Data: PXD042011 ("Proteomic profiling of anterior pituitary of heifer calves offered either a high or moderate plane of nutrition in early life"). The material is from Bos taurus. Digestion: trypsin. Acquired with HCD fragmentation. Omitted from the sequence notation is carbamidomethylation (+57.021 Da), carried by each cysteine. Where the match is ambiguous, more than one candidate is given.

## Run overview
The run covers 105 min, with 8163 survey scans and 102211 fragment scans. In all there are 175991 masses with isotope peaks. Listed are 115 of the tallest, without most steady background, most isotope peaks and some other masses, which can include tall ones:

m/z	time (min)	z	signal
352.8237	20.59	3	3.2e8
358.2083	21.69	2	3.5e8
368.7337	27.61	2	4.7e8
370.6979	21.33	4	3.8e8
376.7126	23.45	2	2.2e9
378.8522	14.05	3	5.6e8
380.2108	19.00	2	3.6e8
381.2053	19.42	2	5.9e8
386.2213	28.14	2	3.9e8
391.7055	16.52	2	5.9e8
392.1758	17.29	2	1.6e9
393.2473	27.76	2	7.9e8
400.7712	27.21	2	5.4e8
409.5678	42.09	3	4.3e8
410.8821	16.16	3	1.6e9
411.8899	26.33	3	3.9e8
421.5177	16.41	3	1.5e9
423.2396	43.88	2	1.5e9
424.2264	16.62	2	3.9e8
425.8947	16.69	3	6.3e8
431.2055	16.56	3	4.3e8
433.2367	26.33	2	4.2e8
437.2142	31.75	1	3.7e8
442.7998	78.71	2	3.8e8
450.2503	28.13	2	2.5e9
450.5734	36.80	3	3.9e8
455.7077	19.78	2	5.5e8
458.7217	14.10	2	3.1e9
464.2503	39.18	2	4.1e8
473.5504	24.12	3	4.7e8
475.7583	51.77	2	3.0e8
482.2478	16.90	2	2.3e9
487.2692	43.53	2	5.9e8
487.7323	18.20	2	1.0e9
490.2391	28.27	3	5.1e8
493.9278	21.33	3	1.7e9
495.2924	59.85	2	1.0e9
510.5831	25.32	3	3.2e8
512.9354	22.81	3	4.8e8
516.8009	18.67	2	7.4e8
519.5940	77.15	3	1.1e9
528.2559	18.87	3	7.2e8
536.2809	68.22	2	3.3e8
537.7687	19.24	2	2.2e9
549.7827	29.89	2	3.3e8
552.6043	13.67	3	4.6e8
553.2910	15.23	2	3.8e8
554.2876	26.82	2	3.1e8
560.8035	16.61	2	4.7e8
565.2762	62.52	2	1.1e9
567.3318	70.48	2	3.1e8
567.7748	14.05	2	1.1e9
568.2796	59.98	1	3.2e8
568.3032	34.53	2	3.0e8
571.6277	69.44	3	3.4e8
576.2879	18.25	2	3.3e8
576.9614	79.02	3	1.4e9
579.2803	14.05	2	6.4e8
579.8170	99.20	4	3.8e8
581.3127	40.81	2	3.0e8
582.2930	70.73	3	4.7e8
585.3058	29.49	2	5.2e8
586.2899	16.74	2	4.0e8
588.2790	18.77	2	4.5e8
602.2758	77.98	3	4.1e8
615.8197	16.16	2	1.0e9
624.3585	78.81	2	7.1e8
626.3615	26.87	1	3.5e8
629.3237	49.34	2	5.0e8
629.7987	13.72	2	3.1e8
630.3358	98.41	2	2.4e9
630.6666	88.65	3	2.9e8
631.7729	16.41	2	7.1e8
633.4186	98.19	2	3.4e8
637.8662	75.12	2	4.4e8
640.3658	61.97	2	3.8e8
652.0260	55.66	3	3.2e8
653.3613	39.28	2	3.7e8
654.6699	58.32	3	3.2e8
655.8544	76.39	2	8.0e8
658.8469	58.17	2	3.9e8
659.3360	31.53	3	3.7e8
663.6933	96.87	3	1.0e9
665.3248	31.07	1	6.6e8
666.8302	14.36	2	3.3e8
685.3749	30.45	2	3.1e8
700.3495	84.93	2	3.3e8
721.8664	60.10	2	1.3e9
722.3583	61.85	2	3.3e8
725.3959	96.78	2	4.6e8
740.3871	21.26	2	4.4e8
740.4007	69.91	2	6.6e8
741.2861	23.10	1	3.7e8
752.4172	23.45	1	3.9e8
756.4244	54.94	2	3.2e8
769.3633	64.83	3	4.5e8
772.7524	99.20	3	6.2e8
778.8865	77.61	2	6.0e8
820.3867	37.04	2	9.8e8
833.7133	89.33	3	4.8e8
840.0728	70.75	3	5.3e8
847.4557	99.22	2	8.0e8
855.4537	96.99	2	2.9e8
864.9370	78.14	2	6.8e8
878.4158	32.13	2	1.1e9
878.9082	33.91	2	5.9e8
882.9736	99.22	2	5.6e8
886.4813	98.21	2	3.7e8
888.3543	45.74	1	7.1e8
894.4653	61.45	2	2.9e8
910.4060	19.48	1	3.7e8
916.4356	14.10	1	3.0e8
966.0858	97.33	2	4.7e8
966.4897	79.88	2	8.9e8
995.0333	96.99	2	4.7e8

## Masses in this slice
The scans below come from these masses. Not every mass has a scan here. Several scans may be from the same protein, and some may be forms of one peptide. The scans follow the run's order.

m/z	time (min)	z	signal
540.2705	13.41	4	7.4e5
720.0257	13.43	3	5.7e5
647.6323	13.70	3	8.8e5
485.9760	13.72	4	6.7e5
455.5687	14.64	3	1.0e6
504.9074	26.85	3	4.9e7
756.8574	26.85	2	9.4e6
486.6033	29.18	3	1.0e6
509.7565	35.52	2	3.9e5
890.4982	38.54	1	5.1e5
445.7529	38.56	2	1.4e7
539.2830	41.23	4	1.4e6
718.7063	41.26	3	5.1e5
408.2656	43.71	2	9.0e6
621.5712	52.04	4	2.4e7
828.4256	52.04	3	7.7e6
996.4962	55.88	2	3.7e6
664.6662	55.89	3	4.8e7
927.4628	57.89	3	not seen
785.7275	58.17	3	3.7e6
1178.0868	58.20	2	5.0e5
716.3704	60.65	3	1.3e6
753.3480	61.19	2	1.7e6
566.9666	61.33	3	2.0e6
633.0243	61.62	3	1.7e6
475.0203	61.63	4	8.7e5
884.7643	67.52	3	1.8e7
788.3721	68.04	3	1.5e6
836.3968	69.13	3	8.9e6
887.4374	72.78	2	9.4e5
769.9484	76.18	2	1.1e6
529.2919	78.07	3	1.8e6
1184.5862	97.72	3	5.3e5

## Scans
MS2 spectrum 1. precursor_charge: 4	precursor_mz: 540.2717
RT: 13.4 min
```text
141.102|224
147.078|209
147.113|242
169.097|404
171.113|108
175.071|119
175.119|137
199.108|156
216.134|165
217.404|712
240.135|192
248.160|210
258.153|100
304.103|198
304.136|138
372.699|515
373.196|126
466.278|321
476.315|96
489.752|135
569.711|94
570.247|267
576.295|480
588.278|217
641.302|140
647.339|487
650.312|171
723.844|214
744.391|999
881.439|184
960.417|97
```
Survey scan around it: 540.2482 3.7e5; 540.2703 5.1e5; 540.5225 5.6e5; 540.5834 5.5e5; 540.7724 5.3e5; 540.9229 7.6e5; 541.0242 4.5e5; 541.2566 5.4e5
Candidate: SKEGGDATKTEAPAAPAAQETK (prob. 0.90)
Protein: Brain acid soluble protein 1 (BASP1, P80724)
Annotation: 147.11 y1; 248.16 y2; 576.30 y5; 647.34 y6; 744.39 y7; 372.70 y7 2+; 216.13 b2; 588.28 b12 2+; 199.11 b2-NH3; 141.10 int AP-CO; 169.10 int AP; 240.14 int APA

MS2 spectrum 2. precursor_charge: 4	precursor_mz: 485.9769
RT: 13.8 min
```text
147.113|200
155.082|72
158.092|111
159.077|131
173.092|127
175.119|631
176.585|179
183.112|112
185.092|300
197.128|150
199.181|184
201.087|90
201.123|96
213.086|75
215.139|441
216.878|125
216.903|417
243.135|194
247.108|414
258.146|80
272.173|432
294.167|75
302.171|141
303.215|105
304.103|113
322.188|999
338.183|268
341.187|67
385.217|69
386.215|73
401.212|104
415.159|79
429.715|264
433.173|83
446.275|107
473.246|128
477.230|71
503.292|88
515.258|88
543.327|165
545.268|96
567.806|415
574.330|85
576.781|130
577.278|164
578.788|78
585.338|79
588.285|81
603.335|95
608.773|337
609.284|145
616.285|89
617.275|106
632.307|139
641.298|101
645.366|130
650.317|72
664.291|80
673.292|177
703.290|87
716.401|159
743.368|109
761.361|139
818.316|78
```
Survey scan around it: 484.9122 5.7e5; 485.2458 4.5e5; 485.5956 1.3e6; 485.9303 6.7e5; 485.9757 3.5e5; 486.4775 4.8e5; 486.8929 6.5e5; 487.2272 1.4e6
Candidate: EYGTLKDSTKDDDSNPR (prob. 0.90)
Protein: Secretogranin-3 (SCG3, A6QLI2)
Annotation: 175.12 y1; 272.17 y2; 386.22 y3; 473.25 y4; 588.29 y5; 703.29 y6; 818.32 y7; 158.09 y1-NH3; 433.17 b4-H2O

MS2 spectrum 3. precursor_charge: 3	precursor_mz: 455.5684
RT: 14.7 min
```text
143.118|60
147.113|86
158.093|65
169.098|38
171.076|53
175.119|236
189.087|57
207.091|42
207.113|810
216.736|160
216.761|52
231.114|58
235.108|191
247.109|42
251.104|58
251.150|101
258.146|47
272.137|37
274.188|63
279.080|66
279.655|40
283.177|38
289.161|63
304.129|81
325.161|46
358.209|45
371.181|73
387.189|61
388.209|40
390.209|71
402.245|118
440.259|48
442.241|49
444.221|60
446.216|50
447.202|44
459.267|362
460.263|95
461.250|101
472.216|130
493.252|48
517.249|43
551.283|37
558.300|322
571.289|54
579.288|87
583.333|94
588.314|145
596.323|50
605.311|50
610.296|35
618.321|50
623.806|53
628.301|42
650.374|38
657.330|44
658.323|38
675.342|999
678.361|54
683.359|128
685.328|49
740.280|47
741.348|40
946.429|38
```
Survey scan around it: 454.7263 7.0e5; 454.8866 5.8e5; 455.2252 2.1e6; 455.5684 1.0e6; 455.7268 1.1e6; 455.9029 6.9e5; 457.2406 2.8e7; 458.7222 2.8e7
Candidate: LHAAEGVEPASQR (prob. 0.99)
Protein: Ubiquitin domain-containing protein 2 (UBTD2, Q5EAE3)
Annotation: 175.12 y1; 390.21 y3; 461.25 y4; 558.30 y5; 279.66 y5 2+; 251.15 b2; 579.29 b6; 678.36 b7; 158.09 y1-NH3; 444.22 y4-NH3
Looks chimeric with: RGLQQVSGHGGLR, 3+, precursor 455.59. Ions: 402.25 y4; 583.33 b5; 596.32 y6; 683.36 y7

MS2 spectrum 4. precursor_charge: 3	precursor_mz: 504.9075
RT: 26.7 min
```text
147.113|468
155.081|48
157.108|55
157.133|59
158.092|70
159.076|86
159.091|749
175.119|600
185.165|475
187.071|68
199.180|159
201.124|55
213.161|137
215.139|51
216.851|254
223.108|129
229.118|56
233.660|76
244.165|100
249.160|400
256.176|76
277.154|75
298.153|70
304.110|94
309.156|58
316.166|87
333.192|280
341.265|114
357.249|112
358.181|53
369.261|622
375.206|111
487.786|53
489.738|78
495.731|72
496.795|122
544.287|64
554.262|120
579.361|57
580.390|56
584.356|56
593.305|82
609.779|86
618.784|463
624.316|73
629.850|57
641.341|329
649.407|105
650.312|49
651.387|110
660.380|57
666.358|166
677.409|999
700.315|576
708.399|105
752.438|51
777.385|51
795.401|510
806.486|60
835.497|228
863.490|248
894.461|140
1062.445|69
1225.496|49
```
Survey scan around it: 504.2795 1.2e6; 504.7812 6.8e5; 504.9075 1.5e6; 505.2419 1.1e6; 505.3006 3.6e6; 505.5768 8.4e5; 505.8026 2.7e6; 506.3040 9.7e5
Candidate: IYEENDRGVFDR (prob. 0.99)
Protein: Secretogranin-3 (SCG3, A6QLI2)
Annotation: 175.12 y1; 593.31 y5; 375.21 y6 2+; 489.74 y8 2+; 554.26 y9 2+; 618.78 y10 2+; 700.32 y11 2+; 277.15 b2; 157.11 y1-H2O; 158.09 y1-NH3; 609.78 y10-H2O 2+; 249.16 a2
Looks chimeric with: RVLPPNWK, 2+, precursor 505.30. Ions: 147.11 y1; 256.18 b2; 333.19 y2; 369.26 b3; 544.29 y4; 641.34 y5; 677.41 b6; 863.49 b7

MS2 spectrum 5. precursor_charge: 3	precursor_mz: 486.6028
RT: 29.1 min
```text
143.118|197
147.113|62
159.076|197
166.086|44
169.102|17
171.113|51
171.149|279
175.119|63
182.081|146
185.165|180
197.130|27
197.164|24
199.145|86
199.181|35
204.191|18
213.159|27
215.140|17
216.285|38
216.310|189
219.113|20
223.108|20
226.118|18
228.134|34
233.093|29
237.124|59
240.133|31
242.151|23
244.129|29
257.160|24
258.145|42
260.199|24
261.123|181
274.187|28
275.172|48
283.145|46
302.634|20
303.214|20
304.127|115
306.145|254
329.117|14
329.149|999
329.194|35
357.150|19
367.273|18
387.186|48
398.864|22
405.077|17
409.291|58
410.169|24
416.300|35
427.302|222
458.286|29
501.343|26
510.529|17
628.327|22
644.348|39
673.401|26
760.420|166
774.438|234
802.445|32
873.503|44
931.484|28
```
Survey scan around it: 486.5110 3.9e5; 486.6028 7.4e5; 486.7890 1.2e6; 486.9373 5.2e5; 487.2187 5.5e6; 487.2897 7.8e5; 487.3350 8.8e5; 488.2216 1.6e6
Candidate: GILDKEEADAIKR (prob. 0.90)
Protein: Secretogranin-3 (SCG3, A6QLI2)
Annotation: 175.12 y1; 303.21 y2; 416.30 y3; 673.40 y6; 802.45 y7; 931.48 y8; 644.35 y11 2+; 171.11 b2; 143.12 a2

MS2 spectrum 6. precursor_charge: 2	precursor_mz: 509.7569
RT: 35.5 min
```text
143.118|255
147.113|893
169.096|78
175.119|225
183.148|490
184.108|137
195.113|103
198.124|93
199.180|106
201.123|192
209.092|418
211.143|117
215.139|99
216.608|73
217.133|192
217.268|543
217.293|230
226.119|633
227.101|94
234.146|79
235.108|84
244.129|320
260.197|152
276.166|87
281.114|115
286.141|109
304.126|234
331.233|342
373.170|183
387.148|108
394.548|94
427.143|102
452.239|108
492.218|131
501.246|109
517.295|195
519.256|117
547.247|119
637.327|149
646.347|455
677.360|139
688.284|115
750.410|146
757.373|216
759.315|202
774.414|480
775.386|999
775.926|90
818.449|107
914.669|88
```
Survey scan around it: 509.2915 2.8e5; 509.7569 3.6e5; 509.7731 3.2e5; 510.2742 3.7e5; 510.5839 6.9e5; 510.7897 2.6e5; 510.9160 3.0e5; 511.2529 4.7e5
Candidate: DKEEADAIK (prob. 0.99)
Protein: Secretogranin-3 (SCG3, A6QLI2)
Annotation: 147.11 y1; 260.20 y2; 331.23 y3; 517.30 y5; 646.35 y6; 775.39 y7; 452.24 y8 2+; 244.13 b2; 373.17 b3; 688.28 b6; 759.32 b7; 757.37 y7-H2O; 226.12 b2-H2O; 227.10 b2-NH3; 501.25 p-NH3 2+; 387.15 int EADA

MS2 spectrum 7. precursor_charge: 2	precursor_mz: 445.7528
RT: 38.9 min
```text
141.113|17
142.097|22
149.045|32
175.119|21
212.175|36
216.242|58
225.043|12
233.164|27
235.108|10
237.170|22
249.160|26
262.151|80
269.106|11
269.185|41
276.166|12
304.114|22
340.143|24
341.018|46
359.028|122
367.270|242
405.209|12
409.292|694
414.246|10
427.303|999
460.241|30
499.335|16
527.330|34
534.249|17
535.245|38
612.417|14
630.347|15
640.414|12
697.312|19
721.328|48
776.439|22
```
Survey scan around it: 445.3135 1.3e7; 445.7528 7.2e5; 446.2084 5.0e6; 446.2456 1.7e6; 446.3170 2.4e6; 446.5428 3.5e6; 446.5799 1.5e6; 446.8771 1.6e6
Candidate: LFAVPSEK (prob. 0.90)
Protein: Secretogranin-3 (SCG3, A6QLI2)
Annotation: 460.24 y4; 630.35 y6; 233.16 a2
Looks chimeric with: RISGLIYEETR, 3+, precursor 446.25. Ions: 175.12 y1; 276.17 y2; 405.21 y3; 414.25 b4; 527.33 b5; 534.25 y4; 640.41 b6; 697.31 y5

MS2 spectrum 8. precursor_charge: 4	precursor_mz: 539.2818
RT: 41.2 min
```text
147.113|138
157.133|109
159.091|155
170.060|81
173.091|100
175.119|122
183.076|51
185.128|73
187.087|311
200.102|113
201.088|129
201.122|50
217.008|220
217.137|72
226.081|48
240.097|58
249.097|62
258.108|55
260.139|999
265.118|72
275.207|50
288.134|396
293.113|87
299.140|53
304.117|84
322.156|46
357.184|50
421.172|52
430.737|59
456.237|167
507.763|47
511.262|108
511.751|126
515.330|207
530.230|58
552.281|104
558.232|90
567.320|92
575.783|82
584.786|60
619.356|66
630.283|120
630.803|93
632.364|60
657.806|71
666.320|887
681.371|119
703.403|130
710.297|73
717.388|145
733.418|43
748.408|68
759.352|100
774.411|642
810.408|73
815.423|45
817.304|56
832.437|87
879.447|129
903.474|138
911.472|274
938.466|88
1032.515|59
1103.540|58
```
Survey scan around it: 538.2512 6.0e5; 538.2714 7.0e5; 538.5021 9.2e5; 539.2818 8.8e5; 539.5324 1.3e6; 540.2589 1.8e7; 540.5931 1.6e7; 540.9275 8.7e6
Candidate: AERPLNEQIAEAEADEIKK (prob. 0.99)
Protein: Secretogranin-3 (SCG3, A6QLI2)
Annotation: 147.11 y1; 275.21 y2; 632.36 y5; 703.40 y6; 832.44 y7; 903.47 y8; 1032.52 y9; 1103.54 y10; 552.28 y10 2+; 201.09 b2; 357.18 b3; 567.32 b5; 681.37 b6; 810.41 b7; 938.47 b8; 815.42 y7-NH3; 507.76 y9-H2O 2+; 183.08 b2-H2O; 173.09 a2

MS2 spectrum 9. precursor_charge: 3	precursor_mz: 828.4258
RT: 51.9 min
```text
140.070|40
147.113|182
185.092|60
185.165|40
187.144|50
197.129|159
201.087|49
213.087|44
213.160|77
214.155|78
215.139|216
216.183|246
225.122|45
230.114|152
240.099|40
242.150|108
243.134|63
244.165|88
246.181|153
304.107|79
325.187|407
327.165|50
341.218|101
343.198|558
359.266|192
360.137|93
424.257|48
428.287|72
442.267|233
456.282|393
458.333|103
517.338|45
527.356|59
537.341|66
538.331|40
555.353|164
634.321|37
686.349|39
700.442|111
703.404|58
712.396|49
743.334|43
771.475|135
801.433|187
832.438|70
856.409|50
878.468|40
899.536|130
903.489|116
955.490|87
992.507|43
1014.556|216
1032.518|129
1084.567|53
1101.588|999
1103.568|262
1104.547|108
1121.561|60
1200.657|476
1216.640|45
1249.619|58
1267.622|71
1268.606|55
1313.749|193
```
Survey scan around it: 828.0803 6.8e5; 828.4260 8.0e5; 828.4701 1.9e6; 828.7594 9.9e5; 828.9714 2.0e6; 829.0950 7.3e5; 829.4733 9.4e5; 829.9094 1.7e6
Against scan 8, the neutral mass is about 329.16 Da heavier. Recurring here: that scan's y1, y6, y7, y8 and y9. Moved by the same mass: scan 8's b3 to 686.35 (b6 here), b8 to 1267.62 (b11 here).
Candidate: ELSAERPLNEQIAEAEADEIKK (prob. 0.90)
Protein: Secretogranin-3 (SCG3, A6QLI2)
Annotation: 147.11 y1; 517.34 y4; 703.40 y6; 832.44 y7; 903.49 y8; 1032.52 y9; 1103.57 y10; 1216.64 y11; 243.13 b2; 686.35 b6; 1267.62 b11; 634.32 b11 2+; 343.20 y6-H2O 2+; 225.12 b2-H2O; 878.47 b8-H2O; 992.51 b9-H2O; 1121.56 b10-H2O; 1249.62 b11-H2O; 215.14 a2; 325.19 int PLN
Looks chimeric with: ITQLVSDQANQVLVK, 2+, precursor 828.47. Ions: 246.18 y2; 359.27 y3; 456.28 b4; 458.33 y4; 555.35 b5; 771.48 y7; 899.54 y8; 1014.56 y9; 1101.59 y10; 1200.66 y11; 1313.75 y12

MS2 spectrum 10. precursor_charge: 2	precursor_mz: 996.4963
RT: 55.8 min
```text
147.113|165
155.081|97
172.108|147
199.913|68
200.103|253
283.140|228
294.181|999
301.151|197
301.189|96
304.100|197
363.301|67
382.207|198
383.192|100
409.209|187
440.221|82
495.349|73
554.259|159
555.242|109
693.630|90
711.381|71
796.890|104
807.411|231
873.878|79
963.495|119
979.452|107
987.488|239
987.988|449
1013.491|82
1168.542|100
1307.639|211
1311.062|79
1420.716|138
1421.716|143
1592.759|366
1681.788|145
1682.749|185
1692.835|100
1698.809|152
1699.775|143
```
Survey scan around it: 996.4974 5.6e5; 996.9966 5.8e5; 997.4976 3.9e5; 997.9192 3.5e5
Candidate: QATVGDINTERPGMLDFK (prob. 0.99)
Protein: Acyl-CoA-binding protein (DBI, P07107)
Annotation: 147.11 y1; 294.18 y2; 409.21 y3; 807.41 y7; 1307.64 y11; 1420.72 y12; 1592.76 y14; 796.89 y14 2+; 200.10 b2; 301.15 b3; 1698.81 b16; 283.14 b3-H2O; 382.21 b4-H2O; 383.19 b4-NH3; 554.26 b6-H2O; 555.24 b6-NH3; 1681.79 b16-NH3; 172.11 a2; 987.49 p-H2O 2+; 987.99 p-NH3 2+; 155.08 int PG; 1421.72 y12 isotope

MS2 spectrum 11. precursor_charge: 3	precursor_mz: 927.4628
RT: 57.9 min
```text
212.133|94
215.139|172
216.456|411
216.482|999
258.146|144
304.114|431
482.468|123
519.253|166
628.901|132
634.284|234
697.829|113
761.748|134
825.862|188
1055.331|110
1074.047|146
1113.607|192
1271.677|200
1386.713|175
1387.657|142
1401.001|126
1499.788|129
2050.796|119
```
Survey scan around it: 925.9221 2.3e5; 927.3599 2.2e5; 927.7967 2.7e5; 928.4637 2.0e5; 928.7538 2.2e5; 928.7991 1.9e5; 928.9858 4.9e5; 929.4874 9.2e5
Candidate: KFQDDPDGLHQLDGTPLTAEDIVQK (prob. 0.90)
Protein: Secretogranin-3 (SCG3, A6QLI2)
Annotation: 1113.61 y10; 1271.68 y12; 1386.71 y13; 1499.79 y14; 1074.05 y20 2+; 519.25 b4; 634.28 b5; 697.83 b12 2+; 258.15 y2-NH3; 825.86 b15-NH3 2+

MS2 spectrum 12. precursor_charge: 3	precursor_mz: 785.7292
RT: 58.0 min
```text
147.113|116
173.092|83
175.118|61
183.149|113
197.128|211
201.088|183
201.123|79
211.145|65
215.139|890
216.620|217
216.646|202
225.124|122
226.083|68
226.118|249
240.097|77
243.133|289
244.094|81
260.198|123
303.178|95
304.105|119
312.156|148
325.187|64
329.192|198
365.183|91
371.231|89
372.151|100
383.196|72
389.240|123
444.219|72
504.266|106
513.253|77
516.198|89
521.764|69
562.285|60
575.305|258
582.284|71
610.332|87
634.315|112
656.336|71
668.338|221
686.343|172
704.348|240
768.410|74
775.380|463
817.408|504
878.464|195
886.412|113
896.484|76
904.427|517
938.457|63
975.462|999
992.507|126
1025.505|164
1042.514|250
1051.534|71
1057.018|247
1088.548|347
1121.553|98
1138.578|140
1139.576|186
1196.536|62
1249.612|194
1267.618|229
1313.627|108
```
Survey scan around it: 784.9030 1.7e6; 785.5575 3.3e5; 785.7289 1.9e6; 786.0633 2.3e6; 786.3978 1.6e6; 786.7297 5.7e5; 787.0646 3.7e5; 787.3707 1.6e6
Compared with scan 9, this peptide measures about 128.09 Da lighter. Shared peaks include that scan's b2, b6, b11, b11 2+ and y1. Moved by the same mass: scan 9's y4 to 389.24 (y3 here), y6 to 575.31 (y5 here), y7 to 704.35 (y6 here), y9 to 904.43 (y8 here), y10 to 975.46 (y9 here).
Candidate: ELSAERPLNEQIAEAEADEIK (prob. 0.99)
Protein: Secretogranin-3 (SCG3, A6QLI2)
Annotation: 147.11 y1; 260.20 y2; 389.24 y3; 504.27 y4; 575.31 y5; 704.35 y6; 775.38 y7; 904.43 y8; 975.46 y9; 1088.55 y10; 1057.02 y19 2+; 243.13 b2; 686.34 b6; 896.48 b8; 1139.58 b10; 1267.62 b11; 634.32 b11 2+; 371.23 y3-H2O; 886.41 y8-H2O; 225.12 b2-H2O; 312.16 b3-H2O; 383.20 b4-H2O; 668.34 b6-H2O; 878.46 b8-H2O; 992.51 b9-H2O; 1121.55 b10-H2O; 1249.61 b11-H2O; 817.41 b15-H2O 2+; 215.14 a2; 173.09 int AE-CO; 183.15 int PL-CO; 201.09 int AE; 201.12 int LS; 211.15 int PL; 226.08 int NE-H2O; 244.09 int NE; 325.19 int PLN; 372.15 int NEQ; 444.22 int SAER

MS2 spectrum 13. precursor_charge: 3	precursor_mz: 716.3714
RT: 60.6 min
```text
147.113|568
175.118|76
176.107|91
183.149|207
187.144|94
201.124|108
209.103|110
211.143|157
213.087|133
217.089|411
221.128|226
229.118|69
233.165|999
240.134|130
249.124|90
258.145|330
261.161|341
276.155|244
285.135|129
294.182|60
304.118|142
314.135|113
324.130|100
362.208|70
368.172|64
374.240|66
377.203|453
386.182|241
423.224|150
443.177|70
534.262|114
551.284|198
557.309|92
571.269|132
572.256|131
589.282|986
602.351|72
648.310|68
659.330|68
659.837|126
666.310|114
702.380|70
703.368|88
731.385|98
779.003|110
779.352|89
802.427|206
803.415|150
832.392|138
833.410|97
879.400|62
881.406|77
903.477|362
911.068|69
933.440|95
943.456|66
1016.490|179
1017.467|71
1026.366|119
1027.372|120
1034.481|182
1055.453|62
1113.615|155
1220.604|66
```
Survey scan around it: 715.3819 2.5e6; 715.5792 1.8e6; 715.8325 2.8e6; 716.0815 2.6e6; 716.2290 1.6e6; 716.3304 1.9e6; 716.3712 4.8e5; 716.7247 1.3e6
Candidate: PDGLHQLDGTPLTAEDIVQK (prob. 0.99)
Protein: Secretogranin-3 (SCG3, A6QLI2)
Annotation: 147.11 y1; 374.24 y3; 602.35 y5; 731.39 y6; 802.43 y7; 903.48 y8; 1113.62 y10; 557.31 y10 2+; 213.09 b2; 648.31 b6; 933.44 b9; 1034.48 b10; 258.15 y2-NH3; 1016.49 b10-H2O; 1017.47 b10-NH3

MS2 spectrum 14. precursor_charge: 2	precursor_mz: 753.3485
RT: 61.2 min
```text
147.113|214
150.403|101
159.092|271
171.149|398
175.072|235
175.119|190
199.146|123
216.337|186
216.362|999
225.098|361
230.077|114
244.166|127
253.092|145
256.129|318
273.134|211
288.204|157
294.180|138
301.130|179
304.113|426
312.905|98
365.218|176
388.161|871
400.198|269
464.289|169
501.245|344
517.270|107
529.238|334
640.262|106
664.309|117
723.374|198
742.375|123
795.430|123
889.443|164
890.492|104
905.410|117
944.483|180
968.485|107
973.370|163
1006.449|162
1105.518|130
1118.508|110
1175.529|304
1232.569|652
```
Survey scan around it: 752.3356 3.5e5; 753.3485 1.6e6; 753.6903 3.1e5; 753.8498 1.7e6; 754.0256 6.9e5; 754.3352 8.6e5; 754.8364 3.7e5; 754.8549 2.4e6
Candidate: SSVGGGGDFYDVAFK (prob. 0.99)
Protein: Ras-related protein Rab-26 (RAB26, Q29RR0)
Annotation: 147.11 y1; 294.18 y2; 365.22 y3; 464.29 y4; 742.38 y6; 889.44 y7; 1118.51 y10; 1175.53 y11; 1232.57 y12; 175.07 b2; 256.13 b3-H2O; 230.08 int GGD

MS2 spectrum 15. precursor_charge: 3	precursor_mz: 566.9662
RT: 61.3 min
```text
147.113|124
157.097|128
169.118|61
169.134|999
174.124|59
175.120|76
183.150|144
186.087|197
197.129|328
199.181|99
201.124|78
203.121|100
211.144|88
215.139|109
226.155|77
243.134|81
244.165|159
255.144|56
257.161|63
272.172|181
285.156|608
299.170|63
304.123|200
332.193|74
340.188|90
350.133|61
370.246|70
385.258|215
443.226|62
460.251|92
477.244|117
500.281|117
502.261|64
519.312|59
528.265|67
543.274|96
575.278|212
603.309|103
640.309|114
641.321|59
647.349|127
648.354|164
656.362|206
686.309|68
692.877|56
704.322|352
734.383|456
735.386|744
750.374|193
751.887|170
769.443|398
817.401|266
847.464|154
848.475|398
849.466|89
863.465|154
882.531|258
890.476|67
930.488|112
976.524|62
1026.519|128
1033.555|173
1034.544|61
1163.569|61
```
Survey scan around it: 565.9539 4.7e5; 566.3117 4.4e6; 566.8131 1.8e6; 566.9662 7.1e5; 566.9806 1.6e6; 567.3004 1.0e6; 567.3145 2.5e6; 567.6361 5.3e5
Candidate: PVPLEHYLFTGNSPK (prob. 0.98)
Protein: SKI2 subunit of superkiller complex (SKIC2, A0ABI0P467)
Annotation: 147.11 y1; 244.17 y2; 502.26 y5; 603.31 y6; 750.37 y7; 863.47 y8; 1026.52 y9; 1163.57 y10; 751.89 y13 2+; 197.13 b2; 226.16 y2-H2O; 157.10 y3-H2O 2+; 169.13 a2; 340.19 int PLE; 477.24 int PLEH; 640.31 int PLEHY

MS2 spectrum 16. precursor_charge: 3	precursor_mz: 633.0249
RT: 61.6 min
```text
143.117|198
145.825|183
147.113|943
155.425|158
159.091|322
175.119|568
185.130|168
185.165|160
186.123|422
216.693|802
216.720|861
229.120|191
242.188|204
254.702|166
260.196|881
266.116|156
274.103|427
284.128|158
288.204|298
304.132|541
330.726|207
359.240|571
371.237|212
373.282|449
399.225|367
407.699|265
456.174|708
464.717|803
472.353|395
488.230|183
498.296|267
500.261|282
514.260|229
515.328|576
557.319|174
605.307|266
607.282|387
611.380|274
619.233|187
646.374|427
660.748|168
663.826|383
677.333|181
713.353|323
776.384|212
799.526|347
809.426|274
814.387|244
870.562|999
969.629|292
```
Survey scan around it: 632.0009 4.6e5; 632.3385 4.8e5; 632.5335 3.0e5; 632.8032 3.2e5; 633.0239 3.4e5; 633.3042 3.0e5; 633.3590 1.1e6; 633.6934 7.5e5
Candidate: KGTMTTGHNVADLVVILK (prob. 0.99)
Protein: Interleukin enhancer-binding factor 2 (ILF2, F2Z4E7)
Annotation: 147.11 y1; 260.20 y2; 373.28 y3; 472.35 y4; 799.53 y7; 870.56 y8; 969.63 y9; 186.12 b2; 677.33 b7; 814.39 b8; 407.70 b8 2+; 464.72 b9 2+; 514.26 b10 2+; 607.28 b12 2+; 663.83 b13 2+; 713.35 b14 2+; 242.19 y2-H2O; 399.23 int VADL

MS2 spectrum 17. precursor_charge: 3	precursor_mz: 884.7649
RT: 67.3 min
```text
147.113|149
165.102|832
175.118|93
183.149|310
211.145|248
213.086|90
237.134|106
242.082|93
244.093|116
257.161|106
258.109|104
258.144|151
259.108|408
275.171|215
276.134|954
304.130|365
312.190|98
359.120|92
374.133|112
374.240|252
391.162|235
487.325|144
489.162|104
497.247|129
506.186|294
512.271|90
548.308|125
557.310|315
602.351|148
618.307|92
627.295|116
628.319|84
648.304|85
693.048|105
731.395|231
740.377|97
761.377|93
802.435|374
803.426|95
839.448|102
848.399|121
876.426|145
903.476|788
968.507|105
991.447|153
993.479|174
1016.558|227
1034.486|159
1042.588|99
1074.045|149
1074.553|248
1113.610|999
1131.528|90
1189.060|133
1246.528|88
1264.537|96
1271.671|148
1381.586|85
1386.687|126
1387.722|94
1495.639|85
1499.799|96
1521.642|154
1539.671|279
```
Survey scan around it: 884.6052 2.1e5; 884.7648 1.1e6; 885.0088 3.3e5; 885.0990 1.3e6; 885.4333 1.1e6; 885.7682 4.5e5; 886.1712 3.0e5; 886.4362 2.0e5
Compared with scan 11, this peptide measures about 128.09 Da lighter. Recurring here: that scan's y10, y12, y13, y14 and y20 2+. Moved by the same mass: scan 11's b4 to 391.16 (b3 here), b5 to 506.19 (b4 here).
Candidate: FQDDPDGLHQLDGTPLTAEDIVQK (prob. 0.99)
Protein: Secretogranin-3 (SCG3, A6QLI2)
Annotation: 147.11 y1; 275.17 y2; 374.24 y3; 487.33 y4; 602.35 y5; 731.40 y6; 802.44 y7; 903.48 y8; 1016.56 y9; 1113.61 y10; 557.31 y10 2+; 1271.67 y12; 1386.69 y13; 1499.80 y14; 1074.05 y20 2+; 1189.06 y22 2+; 276.13 b2; 391.16 b3; 506.19 b4; 1381.59 b12; 1539.67 b14; 257.16 y2-H2O; 258.14 y2-NH3; 548.31 y10-H2O 2+; 259.11 b2-NH3; 374.13 b3-NH3; 489.16 b4-NH3; 1521.64 b14-H2O; 1131.53 b21-NH3 2+; 183.15 int PL-CO; 211.15 int PL; 213.09 int DP; 244.09 int QD; 312.19 int TPL; 359.12 int QDD; 512.27 int PLTAE; 627.30 int PLTAED; 1074.55 y20 2+ isotope

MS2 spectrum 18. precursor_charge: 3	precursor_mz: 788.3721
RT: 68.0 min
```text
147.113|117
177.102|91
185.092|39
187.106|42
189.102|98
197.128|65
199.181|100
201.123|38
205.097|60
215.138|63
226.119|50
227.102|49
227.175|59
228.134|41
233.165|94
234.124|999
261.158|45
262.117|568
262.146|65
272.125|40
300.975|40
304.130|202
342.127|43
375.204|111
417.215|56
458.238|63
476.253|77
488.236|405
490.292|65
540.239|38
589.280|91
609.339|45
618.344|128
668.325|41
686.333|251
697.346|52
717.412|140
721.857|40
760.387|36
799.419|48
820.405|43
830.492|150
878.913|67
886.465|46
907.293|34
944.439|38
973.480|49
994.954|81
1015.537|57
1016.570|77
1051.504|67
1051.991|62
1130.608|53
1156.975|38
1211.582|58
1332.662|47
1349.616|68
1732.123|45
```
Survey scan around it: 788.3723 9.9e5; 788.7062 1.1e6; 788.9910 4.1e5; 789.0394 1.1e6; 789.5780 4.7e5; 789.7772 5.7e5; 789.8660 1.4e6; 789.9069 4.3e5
Candidate: no peptide assigned

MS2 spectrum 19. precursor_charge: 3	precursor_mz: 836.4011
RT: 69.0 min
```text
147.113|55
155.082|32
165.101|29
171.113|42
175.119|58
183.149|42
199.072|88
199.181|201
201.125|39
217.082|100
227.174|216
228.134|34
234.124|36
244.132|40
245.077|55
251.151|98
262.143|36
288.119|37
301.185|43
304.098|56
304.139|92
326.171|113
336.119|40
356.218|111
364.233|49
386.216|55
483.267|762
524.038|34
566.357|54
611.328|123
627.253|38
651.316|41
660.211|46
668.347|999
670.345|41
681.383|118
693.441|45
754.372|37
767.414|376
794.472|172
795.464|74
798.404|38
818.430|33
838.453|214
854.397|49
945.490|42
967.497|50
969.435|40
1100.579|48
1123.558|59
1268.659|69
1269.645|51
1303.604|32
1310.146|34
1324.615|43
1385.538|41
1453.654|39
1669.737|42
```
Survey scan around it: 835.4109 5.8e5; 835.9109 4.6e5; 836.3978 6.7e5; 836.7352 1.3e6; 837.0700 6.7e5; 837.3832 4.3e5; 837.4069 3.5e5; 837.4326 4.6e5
Candidate: LLEPLDLGGGDEDESEAVGQPGGPR (prob. 0.99)
Protein: SKI2 subunit of superkiller complex (SKIC2, A0ABI0P467)
Annotation: 175.12 y1; 165.10 y3 2+; 386.22 y4; 483.27 y5; 611.33 y6; 668.35 y7; 767.41 y8; 838.45 y9; 967.50 y10; 227.17 b2; 356.22 b3; 566.36 b5; 681.38 b6; 794.47 b7; 1324.62 b13; 1453.65 b14; 1669.74 b16; 651.32 y7-NH3; 199.18 a2; 155.08 int PG; 171.11 int LG; 199.07 int ES-H2O; 217.08 int ES; 228.13 int LGG; 245.08 int DE; 288.12 int SEA; 326.17 int PLD

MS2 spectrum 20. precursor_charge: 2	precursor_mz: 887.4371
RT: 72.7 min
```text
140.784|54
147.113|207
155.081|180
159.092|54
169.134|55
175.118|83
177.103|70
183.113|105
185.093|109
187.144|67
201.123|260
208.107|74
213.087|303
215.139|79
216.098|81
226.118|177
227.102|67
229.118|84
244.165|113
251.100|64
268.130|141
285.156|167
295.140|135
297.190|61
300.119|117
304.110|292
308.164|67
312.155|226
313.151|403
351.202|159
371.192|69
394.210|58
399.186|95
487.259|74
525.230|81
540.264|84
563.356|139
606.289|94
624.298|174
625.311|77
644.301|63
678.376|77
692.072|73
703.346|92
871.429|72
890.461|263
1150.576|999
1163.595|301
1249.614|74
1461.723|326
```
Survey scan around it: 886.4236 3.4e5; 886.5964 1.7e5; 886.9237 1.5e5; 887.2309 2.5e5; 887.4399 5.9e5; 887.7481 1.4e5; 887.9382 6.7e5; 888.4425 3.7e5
Candidate: GPASPDVPYPDDLVGFK (prob. 0.99)
Protein: SKI2 subunit of superkiller complex (SKIC2, A0ABI0P467)
Annotation: 147.11 y1; 351.20 y3; 563.36 y5; 678.38 y6; 890.46 y8; 1150.58 y10; 1461.72 y13; 155.08 b2; 226.12 b3; 313.15 b4; 525.23 b6; 624.30 b7; 208.11 b3-H2O; 295.14 b4-H2O; 606.29 b7-H2O; 703.35 b8-H2O; 285.16 a4; 185.09 int SP; 201.12 int DL-CO; 213.09 int PD; 229.12 int DL; 300.12 int SPD; 312.16 int PDV; 399.19 int SPDV; 540.26 int PDDLV

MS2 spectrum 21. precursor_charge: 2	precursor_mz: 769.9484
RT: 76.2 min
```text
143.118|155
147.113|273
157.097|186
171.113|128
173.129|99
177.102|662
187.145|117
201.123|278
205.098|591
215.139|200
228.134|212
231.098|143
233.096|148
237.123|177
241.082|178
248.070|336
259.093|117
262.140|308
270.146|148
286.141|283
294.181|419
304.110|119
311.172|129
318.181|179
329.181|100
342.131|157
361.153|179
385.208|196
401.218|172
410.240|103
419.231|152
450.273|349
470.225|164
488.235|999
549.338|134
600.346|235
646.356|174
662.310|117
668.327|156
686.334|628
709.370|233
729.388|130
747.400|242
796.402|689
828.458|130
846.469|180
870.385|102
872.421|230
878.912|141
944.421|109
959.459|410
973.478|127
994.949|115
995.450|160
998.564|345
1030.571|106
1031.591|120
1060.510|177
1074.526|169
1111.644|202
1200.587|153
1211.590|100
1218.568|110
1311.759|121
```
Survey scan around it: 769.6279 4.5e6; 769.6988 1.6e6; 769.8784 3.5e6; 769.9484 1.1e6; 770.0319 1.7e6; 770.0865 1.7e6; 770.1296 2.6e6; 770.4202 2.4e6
Candidate: VQTVLGLVEPGTLGR (prob. 0.90)
Protein: N-acetyltaurine hydrolase (PTER, A6QLJ8)
Annotation: 600.35 y6; 729.39 y7; 828.46 y8; 998.56 y10; 1111.64 y11; 1311.76 y13; 228.13 b2; 329.18 b3; 311.17 b3-H2O; 410.24 b4-H2O
Looks chimeric with: GFITMALNSCHTSSLPTPEDK, 3+, precursor 769.36. Ions: 147.11 y1; 205.10 b2; 262.14 y2; 318.18 b3; 419.23 b4; 488.24 y4; 686.33 y6; 973.48 y9; 1074.53 y10; 1211.59 y11

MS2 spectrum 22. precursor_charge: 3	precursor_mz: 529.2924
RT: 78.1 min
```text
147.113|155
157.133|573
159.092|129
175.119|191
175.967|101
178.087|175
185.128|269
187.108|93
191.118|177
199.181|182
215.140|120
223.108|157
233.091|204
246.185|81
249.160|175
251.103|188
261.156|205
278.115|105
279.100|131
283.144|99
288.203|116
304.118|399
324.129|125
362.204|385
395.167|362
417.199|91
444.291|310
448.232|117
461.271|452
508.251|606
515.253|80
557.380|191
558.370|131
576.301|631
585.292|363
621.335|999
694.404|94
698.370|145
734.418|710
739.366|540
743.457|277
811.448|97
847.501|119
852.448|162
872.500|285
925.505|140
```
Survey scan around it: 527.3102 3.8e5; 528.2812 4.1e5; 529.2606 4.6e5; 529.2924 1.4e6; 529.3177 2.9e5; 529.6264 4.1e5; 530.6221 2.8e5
Candidate: DAHALLLLYDVTNK (prob. 0.99)
Protein: Ras-related protein Rab-26 (RAB26, Q29RR0)
Annotation: 147.11 y1; 261.16 y2; 362.20 y3; 461.27 y4; 576.30 y5; 739.37 y6; 852.45 y7; 324.13 b3; 395.17 b4; 508.25 b5; 621.34 b6; 734.42 b7; 847.50 b8; 157.13 int AL-CO; 185.13 int AL; 251.10 int YD-CO; 279.10 int YD

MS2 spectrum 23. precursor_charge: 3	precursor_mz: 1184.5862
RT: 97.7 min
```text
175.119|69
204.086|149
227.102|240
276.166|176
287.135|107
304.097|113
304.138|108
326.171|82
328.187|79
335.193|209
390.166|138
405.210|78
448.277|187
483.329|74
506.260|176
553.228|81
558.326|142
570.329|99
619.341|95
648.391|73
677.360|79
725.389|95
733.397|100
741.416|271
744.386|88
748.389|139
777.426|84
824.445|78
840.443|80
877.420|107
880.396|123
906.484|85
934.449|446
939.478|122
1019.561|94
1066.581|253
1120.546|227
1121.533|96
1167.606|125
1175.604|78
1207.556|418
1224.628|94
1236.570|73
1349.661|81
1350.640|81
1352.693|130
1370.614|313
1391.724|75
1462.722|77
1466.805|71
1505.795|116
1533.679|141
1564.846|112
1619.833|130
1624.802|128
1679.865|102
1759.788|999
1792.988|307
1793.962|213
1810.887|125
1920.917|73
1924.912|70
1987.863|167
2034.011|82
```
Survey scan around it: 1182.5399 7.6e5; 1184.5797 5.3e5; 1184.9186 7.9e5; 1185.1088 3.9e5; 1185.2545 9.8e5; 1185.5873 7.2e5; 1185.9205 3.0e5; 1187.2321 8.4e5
Candidate: KLGALEEPEVTGQLVDLPEYYSWGEELTETR (prob. 0.99)
Protein: SKI2 subunit of superkiller complex (SKIC2, A0ABI0P467)
Annotation: 175.12 y1; 276.17 y2; 405.21 y3; 506.26 y4; 619.34 y5; 748.39 y6; 877.42 y7; 934.45 y8; 1120.55 y9; 1207.56 y10; 1370.61 y11; 1533.68 y12; 1759.79 y14; 880.40 y14 2+; 1987.86 y16; 483.33 b5; 741.42 b7; 1066.58 b10; 1167.61 b11; 1224.63 b12; 1352.69 b13; 733.40 b14 2+; 1564.85 b15; 1679.87 b16; 840.44 b16 2+; 1792.99 b17; 227.10 int EP; 287.14 int TGQ; 326.17 int PEV; 328.19 int LVD; 390.17 int PEY; 553.23 int PEYY

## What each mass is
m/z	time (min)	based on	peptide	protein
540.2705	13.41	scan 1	SKEGGDATKTEAPAAPAAQETK	BASP1
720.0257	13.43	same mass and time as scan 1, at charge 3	SKEGGDATKTEAPAAPAAQETK	BASP1
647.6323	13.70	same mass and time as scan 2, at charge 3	EYGTLKDSTKDDDSNPR	SCG3
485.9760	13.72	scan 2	EYGTLKDSTKDDDSNPR	SCG3
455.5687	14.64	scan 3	LHAAEGVEPASQR	UBTD2
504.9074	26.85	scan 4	IYEENDRGVFDR	SCG3
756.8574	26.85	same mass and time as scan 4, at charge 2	IYEENDRGVFDR	SCG3
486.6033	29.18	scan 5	GILDKEEADAIKR	SCG3
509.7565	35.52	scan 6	DKEEADAIK	SCG3
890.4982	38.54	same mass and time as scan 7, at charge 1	LFAVPSEK	SCG3
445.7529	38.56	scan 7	LFAVPSEK	SCG3
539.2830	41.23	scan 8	AERPLNEQIAEAEADEIKK	SCG3
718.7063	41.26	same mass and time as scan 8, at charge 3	AERPLNEQIAEAEADEIKK	SCG3
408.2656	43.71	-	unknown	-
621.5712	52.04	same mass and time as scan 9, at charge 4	ELSAERPLNEQIAEAEADEIKK	SCG3
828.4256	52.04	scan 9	ELSAERPLNEQIAEAEADEIKK	SCG3
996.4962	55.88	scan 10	QATVGDINTERPGMLDFK	DBI
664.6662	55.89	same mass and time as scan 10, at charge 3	QATVGDINTERPGMLDFK	DBI
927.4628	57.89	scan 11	KFQDDPDGLHQLDGTPLTAEDIVQK	SCG3
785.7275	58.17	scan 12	ELSAERPLNEQIAEAEADEIK	SCG3
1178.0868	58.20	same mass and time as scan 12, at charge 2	ELSAERPLNEQIAEAEADEIK	SCG3
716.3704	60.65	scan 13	PDGLHQLDGTPLTAEDIVQK	SCG3
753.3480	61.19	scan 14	SSVGGGGDFYDVAFK	RAB26
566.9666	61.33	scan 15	PVPLEHYLFTGNSPK	SKIC2
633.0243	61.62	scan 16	KGTMTTGHNVADLVVILK	ILF2
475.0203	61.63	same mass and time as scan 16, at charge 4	KGTMTTGHNVADLVVILK	ILF2
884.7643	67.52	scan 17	FQDDPDGLHQLDGTPLTAEDIVQK	SCG3
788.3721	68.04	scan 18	unknown	-
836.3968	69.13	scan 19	LLEPLDLGGGDEDESEAVGQPGGPR	SKIC2
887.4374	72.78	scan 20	GPASPDVPYPDDLVGFK	SKIC2
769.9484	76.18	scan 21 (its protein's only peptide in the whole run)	VQTVLGLVEPGTLGR	PTER (rests on one peptide)
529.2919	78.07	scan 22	DAHALLLLYDVTNK	RAB26
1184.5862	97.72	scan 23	KLGALEEPEVTGQLVDLPEYYSWGEELTETR	SKIC2

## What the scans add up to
- Scans 2, 4, 5, 6, 7, 8, 9, 11, 12, 13 and 17: 11 peptides of Secretogranin-3 (SCG3, A6QLI2). These scans cover residues 38-59, 133-157, 162-173, 357-364, 382-398 and 454-466 of its 471 residues.
- Scans 14 and 22: 2 peptides of Ras-related protein Rab-26 (RAB26, Q29RR0). These scans cover residues 51-65 and 136-149 of its 256 residues.
- Scans 15, 19, 20 and 23: 4 peptides of SKI2 subunit of superkiller complex (SKIC2, A0ABI0P467). These scans cover residues 214-238, 484-498, 792-822 and 889-905 of its 1246 residues.